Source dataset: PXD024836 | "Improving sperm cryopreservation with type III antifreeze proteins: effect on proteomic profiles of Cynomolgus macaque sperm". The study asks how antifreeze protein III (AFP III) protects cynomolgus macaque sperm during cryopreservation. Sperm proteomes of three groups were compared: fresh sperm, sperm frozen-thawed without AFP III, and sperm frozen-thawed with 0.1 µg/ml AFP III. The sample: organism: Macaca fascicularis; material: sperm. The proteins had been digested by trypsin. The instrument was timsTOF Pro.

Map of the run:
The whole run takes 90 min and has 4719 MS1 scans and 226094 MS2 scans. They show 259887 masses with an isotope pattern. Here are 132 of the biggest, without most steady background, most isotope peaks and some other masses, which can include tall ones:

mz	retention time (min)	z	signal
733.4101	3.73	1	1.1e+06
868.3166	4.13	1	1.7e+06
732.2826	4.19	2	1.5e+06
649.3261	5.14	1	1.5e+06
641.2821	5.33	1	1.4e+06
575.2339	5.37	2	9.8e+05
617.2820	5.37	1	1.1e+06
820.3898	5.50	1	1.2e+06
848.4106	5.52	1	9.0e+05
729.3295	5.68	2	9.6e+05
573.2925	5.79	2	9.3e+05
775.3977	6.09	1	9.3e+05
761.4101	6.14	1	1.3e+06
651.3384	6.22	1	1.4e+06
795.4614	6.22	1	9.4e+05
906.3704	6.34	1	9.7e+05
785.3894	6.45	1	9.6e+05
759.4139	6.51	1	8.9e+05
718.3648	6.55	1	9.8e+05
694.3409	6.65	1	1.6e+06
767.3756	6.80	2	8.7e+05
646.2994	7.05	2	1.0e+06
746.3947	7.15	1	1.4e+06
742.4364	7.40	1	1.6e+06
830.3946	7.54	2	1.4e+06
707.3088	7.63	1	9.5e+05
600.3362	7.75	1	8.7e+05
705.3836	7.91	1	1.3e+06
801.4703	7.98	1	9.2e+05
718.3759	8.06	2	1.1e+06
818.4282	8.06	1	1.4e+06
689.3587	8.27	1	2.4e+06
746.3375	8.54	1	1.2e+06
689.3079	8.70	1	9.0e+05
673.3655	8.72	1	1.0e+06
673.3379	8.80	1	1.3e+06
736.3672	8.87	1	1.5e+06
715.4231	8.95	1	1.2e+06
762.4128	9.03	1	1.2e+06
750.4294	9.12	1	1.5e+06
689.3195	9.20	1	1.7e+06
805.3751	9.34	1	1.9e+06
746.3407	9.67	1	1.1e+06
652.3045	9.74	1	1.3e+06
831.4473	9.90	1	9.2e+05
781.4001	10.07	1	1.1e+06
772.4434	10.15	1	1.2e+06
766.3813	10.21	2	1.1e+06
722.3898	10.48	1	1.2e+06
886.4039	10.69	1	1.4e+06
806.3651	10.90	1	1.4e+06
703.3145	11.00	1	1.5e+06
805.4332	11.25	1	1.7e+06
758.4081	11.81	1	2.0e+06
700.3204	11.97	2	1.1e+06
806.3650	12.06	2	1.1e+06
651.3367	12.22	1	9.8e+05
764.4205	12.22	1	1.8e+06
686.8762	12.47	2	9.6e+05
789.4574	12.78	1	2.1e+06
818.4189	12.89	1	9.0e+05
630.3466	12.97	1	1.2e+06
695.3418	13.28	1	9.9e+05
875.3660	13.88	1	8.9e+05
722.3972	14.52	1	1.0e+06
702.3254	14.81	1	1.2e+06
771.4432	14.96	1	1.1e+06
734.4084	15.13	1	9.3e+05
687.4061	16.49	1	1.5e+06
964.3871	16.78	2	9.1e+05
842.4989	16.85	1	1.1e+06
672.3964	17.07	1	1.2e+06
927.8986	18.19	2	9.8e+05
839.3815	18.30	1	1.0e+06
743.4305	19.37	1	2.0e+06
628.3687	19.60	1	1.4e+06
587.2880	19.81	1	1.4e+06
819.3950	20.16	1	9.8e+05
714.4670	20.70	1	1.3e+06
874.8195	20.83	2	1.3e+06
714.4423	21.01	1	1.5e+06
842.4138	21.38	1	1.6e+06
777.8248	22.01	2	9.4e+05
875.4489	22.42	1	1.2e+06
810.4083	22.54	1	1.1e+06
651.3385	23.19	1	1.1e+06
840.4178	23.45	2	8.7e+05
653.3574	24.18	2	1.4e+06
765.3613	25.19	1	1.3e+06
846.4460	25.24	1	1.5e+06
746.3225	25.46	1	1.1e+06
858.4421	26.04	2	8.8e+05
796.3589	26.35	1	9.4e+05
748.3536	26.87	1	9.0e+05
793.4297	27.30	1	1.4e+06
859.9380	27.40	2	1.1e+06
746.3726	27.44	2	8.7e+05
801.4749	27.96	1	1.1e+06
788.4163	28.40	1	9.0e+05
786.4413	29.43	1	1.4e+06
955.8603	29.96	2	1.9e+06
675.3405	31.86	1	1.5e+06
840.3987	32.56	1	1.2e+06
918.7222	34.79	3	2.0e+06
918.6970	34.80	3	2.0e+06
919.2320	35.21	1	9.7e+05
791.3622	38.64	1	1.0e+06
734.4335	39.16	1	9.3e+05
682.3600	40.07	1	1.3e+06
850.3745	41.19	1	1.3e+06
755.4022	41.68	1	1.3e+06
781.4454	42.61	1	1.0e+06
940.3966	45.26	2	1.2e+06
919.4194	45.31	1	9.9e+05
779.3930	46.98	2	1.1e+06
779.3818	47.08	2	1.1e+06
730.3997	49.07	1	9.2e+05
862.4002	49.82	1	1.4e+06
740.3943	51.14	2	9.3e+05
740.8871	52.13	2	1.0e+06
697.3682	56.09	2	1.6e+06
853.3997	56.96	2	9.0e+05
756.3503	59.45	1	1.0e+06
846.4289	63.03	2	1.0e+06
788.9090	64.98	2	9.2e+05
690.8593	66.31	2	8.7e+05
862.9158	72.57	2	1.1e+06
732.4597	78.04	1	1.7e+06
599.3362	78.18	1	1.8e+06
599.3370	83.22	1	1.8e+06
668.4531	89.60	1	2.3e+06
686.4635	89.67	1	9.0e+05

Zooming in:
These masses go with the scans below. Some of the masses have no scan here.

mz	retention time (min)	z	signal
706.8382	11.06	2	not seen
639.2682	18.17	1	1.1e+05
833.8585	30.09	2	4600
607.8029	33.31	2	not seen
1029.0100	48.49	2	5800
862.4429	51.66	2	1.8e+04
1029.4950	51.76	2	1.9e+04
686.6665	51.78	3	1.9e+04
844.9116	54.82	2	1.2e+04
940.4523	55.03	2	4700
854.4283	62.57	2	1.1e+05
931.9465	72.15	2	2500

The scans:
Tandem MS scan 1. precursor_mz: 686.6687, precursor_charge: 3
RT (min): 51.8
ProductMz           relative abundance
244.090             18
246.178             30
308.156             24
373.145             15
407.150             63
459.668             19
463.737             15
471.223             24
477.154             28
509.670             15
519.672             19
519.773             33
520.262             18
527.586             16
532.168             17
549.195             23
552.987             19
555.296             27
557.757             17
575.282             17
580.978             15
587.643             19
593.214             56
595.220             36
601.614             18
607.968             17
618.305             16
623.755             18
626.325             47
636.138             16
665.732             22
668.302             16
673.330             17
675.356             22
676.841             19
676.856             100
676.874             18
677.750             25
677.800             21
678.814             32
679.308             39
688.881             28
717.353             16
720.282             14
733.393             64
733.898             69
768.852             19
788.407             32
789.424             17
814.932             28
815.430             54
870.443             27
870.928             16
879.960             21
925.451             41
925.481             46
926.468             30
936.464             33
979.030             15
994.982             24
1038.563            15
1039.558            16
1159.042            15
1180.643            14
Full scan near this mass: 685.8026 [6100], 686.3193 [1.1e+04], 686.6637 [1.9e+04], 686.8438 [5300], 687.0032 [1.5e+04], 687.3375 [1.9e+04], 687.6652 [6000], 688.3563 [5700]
Shortlist: {"AN[Deamidated]DQYLTAAAIHNLDEAVK": "65%", "AN[Deamidated]DQYLTAAALHNLDEAVK": "30%"}
I/L variants: identical fragment masses.
Fragment matches under the best match: [(246.178, "y2"), (407.150, "int(DQY)"), (519.773, "y9²⁺"), (555.296, "y10²⁺"), (593.214, "b5"), (626.325, "y12²⁺"), (676.856, "y13²⁺"), (733.393, "y14²⁺"), (733.898, "y14²⁺ 13C"), (788.407, "y7"), (814.932, "y15²⁺"), (815.430, "y15²⁺ 13C"), (870.443, "y16-NH3²⁺"), (925.481, "y8"), (936.464, "y17²⁺"), (1038.563, "y9"), (1039.558, "y9 13C"), (1180.643, "y11")]

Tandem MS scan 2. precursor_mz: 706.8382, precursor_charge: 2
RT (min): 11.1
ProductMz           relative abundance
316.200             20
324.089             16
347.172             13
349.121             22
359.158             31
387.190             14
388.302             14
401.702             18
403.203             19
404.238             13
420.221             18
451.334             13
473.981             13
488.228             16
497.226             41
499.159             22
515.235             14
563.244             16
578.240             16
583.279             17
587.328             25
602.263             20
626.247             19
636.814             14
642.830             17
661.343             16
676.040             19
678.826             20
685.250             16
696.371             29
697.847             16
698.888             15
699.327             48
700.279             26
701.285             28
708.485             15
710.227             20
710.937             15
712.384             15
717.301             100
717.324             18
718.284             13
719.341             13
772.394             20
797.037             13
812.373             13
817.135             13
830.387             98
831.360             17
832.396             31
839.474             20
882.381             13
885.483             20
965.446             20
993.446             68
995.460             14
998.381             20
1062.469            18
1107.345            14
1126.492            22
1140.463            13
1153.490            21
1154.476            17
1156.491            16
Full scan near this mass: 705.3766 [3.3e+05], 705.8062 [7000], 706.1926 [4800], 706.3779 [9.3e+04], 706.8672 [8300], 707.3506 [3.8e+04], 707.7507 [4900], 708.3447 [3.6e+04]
Shortlist: {"RTESQDIYC[Carbamidomethyl]IK": "90%"}
Fragment matches: [(359.158, "b6²⁺"), (387.190, "b3"), (403.203, "y3-NH3"), (420.221, "y3"), (488.228, "b8-H2O²⁺"), (497.226, "b8²⁺"), (583.279, "y4"), (696.371, "y5"), (697.847, "p-H2O²⁺"), (700.279, "b6-NH3"), (717.301, "b6"), (812.373, "b7-H2O"), (830.387, "b7"), (993.446, "b8"), (1153.490, "b9")]

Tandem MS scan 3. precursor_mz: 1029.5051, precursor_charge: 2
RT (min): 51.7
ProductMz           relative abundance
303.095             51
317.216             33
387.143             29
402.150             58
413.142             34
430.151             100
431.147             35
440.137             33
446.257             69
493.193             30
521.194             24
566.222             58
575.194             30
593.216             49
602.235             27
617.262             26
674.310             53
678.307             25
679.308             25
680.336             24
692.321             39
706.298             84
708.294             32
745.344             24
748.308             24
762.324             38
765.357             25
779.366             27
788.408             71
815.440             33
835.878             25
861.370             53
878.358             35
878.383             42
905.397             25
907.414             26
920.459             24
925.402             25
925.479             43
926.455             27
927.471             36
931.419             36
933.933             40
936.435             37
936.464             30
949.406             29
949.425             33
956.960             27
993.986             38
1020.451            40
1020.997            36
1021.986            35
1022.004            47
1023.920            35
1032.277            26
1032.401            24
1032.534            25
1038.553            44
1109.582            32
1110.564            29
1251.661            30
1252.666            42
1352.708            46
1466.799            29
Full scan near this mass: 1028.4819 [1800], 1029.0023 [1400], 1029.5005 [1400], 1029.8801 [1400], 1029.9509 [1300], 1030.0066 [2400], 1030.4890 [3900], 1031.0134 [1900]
Shortlist: {"AN[Deamidated]DQYLTAAAIHNLDEAVK": "65%", "AN[Deamidated]DQYLTAAALHNLDEAVK": "30%"}
I/L variants: identical fragment masses.
Fragment matches under the best match: [(317.216, "y3"), (430.151, "b4"), (446.257, "y4"), (593.216, "b5"), (678.307, "a6"), (706.298, "b6"), (788.408, "y7"), (878.383, "b8"), (927.471, "y17-H2O²⁺"), (936.464, "y17²⁺"), (949.425, "b9"), (993.986, "y18²⁺"), (1020.451, "b10"), (1020.997, "p-NH3²⁺"), (1038.553, "y9"), (1109.582, "y10"), (1251.661, "y12"), (1252.666, "y12 13C"), (1352.708, "y13")]

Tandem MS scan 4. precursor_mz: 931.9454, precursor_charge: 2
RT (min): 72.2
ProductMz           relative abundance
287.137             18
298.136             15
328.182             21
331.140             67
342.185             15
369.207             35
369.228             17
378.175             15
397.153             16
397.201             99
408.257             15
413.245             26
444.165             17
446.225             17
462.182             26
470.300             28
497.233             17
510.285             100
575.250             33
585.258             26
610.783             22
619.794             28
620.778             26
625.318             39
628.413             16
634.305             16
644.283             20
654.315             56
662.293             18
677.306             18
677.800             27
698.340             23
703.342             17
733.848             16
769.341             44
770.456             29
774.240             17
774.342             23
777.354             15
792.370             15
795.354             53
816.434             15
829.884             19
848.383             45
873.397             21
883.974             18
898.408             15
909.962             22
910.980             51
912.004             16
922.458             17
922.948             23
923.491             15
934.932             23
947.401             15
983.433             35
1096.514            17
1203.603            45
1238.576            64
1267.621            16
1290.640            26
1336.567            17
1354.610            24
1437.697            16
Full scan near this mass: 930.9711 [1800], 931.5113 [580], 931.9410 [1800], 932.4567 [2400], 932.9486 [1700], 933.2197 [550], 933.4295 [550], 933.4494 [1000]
Shortlist: {"[Gln->pyro-Glu]-QSVVLDPMLQDGTFSSR": "90%"}
Fragment matches: [(298.136, "b3"), (328.182, "int(VLD)"), (342.185, "int(PML)"), (397.201, "b4"), (497.233, "y9-NH3²⁺"), (510.285, "b5"), (610.783, "y11-H2O²⁺"), (619.794, "y11²⁺"), (625.318, "b6"), (654.315, "y6"), (677.306, "y12²⁺"), (733.848, "y13²⁺"), (769.341, "y7"), (922.948, "p-H2O²⁺"), (1238.576, "y11"), (1336.567, "y12-NH3")]
Another precursor seems to contribute: AVC[Carbamidomethyl]MLSNTTAIAEAWAR (2+), giving b3 331.140, b4 462.182, b6 662.293, y6 703.342, y7 816.434, y11 1203.603, y12 1290.640

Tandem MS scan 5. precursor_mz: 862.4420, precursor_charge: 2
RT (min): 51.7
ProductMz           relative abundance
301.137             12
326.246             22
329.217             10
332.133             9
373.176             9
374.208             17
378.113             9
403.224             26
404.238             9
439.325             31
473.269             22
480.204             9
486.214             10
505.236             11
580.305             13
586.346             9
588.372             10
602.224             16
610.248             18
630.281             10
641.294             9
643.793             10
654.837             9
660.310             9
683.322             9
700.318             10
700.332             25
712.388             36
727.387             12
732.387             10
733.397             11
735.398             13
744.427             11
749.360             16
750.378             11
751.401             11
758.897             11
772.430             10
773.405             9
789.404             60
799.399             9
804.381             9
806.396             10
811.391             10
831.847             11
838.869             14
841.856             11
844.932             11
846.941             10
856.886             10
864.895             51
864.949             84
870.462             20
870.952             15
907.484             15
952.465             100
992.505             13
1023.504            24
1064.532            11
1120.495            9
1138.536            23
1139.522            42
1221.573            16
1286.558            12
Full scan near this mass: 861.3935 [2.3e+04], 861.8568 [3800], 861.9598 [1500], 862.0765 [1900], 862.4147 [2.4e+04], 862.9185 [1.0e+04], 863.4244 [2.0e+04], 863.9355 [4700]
Shortlist: {"IIVLM[Oxidation]DAYGSELVER": "99%"}
Fragment matches: [(326.246, "b3"), (403.224, "y3"), (439.325, "b4"), (732.387, "y6"), (744.427, "a7"), (749.360, "y13²⁺"), (772.430, "b7"), (789.404, "y7"), (952.465, "y8"), (992.505, "b9"), (1023.504, "y9"), (1138.536, "y10"), (1221.573, "y11-CH4SO")]

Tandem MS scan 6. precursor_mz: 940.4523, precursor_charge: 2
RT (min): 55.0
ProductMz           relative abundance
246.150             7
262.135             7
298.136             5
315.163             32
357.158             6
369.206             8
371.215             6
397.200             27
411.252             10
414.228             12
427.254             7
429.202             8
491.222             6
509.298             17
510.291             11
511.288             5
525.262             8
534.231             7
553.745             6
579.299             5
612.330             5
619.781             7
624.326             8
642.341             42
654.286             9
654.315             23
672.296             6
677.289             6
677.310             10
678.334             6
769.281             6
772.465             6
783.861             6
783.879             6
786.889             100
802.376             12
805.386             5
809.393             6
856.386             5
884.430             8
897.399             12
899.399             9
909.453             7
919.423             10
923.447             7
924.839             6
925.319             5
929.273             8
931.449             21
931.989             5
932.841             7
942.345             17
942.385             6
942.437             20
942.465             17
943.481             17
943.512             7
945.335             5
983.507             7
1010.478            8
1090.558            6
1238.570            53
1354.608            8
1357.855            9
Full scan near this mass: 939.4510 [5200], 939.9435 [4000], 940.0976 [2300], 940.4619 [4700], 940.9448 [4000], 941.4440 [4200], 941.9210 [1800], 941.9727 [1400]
Relative to scan 4, the neutral mass is about 17.01 Da heavier. The peaks in common include scan 4's y6, y11, y11²⁺ and y12²⁺. Shifted by that mass: that scan's b6 to 642.341.
Shortlist: {"QSVVLDPMLQDGTFSSR": "90%"}
Fragment matches: [(298.136, "b3-NH3"), (315.163, "b3"), (397.200, "b4-NH3"), (414.228, "b4"), (509.298, "b5-H2O"), (510.291, "b5-NH3"), (619.781, "y11²⁺"), (624.326, "b6-H2O"), (642.341, "b6"), (654.315, "y6"), (677.310, "y12²⁺"), (897.399, "y8"), (931.449, "p-H2O²⁺"), (983.507, "b9"), (1010.478, "y9"), (1238.570, "y11")]

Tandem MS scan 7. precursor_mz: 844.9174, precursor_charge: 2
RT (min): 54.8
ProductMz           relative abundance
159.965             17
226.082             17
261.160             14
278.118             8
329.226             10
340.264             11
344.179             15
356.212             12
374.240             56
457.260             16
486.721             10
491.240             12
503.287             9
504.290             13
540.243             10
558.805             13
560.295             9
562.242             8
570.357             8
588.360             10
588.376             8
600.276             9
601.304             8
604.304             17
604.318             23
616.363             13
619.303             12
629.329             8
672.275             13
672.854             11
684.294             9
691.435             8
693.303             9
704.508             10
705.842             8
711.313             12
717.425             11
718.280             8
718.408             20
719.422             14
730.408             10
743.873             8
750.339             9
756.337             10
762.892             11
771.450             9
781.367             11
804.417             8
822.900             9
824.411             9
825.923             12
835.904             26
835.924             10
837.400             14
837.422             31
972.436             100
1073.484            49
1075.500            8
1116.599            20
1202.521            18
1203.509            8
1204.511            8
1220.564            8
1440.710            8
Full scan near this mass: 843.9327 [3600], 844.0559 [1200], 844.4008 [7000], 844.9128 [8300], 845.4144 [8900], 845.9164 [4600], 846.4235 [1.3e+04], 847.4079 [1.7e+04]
Shortlist: {"FILLETPPC[Carbamidomethyl]DLQDK": "90%"}
Fragment matches: [(261.160, "b2"), (344.179, "int(LET)"), (356.212, "int(LLE)"), (374.240, "b3"), (457.260, "int(LLET)"), (486.721, "y8²⁺"), (616.363, "b5"), (705.842, "y12-H2O²⁺"), (835.924, "p-H2O²⁺"), (972.436, "y8"), (1073.484, "y9"), (1202.521, "y10")]

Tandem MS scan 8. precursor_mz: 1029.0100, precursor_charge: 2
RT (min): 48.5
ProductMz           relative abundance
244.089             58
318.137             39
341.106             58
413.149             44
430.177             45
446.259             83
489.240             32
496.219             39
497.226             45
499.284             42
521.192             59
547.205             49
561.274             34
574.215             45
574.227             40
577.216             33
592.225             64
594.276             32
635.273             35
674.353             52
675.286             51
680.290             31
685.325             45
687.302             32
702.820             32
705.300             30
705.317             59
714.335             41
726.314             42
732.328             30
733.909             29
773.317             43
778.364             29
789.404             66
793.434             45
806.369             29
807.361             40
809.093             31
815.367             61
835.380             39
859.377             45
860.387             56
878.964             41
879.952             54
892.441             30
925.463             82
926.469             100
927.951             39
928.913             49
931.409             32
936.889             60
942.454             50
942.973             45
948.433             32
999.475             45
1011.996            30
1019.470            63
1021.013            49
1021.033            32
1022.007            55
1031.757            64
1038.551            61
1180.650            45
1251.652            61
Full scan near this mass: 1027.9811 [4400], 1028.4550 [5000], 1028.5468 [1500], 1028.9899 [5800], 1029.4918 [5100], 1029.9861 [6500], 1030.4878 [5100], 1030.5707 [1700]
Shortlist: {"ANDQYLTAAAIHNLDEAVK": "98%"}
Fragment matches: [(446.259, "y4"), (521.192, "int(NDQY)"), (561.274, "y5"), (574.227, "b5-H2O"), (592.225, "b5"), (687.302, "b6-H2O"), (705.317, "b6"), (778.364, "a7"), (806.369, "b7"), (859.377, "b8-H2O"), (860.387, "b8-NH3"), (878.964, "y16²⁺"), (925.463, "y8"), (927.951, "y17-NH3²⁺"), (931.409, "b9-NH3"), (948.433, "b9"), (1019.470, "b10"), (1038.551, "y9"), (1180.650, "y11"), (1251.652, "y12")]

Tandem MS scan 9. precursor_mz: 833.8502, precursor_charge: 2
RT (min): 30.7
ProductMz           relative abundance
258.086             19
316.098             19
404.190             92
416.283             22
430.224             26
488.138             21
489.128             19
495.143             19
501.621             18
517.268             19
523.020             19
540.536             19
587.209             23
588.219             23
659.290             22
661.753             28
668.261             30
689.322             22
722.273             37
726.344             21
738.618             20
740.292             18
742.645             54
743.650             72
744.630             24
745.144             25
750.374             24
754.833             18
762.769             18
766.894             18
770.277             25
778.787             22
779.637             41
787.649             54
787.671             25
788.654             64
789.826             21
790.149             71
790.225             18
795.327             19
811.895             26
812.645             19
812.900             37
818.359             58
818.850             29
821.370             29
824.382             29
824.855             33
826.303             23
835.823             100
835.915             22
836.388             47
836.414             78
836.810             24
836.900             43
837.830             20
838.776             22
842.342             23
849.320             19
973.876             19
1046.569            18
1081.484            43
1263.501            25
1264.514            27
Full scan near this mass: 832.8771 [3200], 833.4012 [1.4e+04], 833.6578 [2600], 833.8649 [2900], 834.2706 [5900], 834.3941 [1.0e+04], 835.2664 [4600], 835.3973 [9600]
Shortlist: {"C[Carbamidomethyl]PDDVYVEDGIPC[Carbamidomethyl]K": "90%"}
Fragment matches: [(258.086, "b2"), (404.190, "y3"), (488.138, "b4"), (517.268, "y4"), (587.209, "b5"), (689.322, "y6"), (818.359, "y7"), (1263.501, "b11"), (1264.514, "b11 13C")]

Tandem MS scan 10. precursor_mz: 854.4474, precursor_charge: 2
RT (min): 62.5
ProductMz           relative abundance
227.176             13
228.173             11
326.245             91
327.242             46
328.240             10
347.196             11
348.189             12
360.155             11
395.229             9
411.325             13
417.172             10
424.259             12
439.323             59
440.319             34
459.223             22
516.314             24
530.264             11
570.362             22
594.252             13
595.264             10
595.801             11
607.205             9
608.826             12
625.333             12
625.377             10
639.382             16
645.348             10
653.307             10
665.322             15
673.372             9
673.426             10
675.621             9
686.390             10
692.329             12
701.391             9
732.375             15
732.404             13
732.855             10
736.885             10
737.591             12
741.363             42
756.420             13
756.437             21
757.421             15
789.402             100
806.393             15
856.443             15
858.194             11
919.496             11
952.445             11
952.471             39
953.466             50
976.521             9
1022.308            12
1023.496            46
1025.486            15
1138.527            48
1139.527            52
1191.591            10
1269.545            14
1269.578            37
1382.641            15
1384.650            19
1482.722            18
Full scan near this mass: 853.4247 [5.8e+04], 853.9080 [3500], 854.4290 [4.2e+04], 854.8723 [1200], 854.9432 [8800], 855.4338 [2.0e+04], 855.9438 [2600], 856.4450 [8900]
Relative to scan 5, the neutral mass is about 15.99 Da lighter. Shared peaks include scan 5's b3, b4, y6, y7, y8, y9 and y10. Shifted by that mass, divided by the ion's charge: that scan's b7 to 756.437, b9 to 976.521, y13²⁺ to 741.363.
Shortlist: {"IIVLMDAYGSELVER": "99%"}
Fragment matches: [(227.176, "b2"), (326.245, "b3"), (360.155, "int(LMD)"), (439.323, "b4"), (459.223, "int(VLMD)"), (516.314, "y4"), (570.362, "b5"), (645.348, "y5"), (732.375, "y6"), (732.855, "y13-NH3²⁺"), (741.363, "y13²⁺"), (756.437, "b7"), (789.402, "y7"), (919.496, "b8"), (952.471, "y8"), (976.521, "b9"), (1023.496, "y9"), (1138.527, "y10"), (1139.527, "y10 13C"), (1269.578, "y11"), (1382.641, "y12")]

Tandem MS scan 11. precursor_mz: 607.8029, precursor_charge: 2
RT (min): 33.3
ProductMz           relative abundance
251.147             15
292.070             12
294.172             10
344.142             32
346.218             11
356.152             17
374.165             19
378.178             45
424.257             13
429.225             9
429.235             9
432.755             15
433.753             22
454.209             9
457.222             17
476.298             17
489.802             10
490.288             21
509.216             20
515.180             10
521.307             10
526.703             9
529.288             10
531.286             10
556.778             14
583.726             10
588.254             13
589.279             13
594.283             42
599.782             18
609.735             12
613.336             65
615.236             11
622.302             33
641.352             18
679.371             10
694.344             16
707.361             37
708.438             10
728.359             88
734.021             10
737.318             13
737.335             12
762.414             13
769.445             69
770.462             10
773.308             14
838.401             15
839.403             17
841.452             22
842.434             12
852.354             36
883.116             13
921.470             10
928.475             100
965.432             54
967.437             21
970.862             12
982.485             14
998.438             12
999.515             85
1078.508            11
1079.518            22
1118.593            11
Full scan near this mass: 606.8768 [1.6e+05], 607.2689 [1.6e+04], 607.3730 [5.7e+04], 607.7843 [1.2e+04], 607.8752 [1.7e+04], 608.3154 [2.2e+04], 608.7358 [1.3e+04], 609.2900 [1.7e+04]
Shortlist: {"SQASLDSITHR": "99%"}
Fragment matches: [(356.152, "b4-H2O"), (374.165, "b4"), (613.336, "y5"), (728.359, "y6"), (841.452, "y7"), (928.475, "y8"), (982.485, "y9-NH3"), (999.515, "y9")]

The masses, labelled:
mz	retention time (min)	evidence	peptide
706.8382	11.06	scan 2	RTESQDIYC[Carbamidomethyl]IK
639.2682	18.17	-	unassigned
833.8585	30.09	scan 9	C[Carbamidomethyl]PDDVYVEDGIPC[Carbamidomethyl]K
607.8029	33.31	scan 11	SQASLDSITHR
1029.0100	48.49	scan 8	ANDQYLTAAAIHNLDEAVK
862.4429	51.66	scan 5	IIVLM[Oxidation]DAYGSELVER
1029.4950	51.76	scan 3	AN[Deamidated]DQYLTAAAIHNLDEAVK (I or L uncertain)
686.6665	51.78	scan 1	AN[Deamidated]DQYLTAAAIHNLDEAVK (I or L uncertain)
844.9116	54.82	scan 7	FILLETPPC[Carbamidomethyl]DLQDK
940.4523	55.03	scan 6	QSVVLDPMLQDGTFSSR
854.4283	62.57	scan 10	IIVLMDAYGSELVER
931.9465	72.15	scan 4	[Gln->pyro-Glu]-QSVVLDPMLQDGTFSSR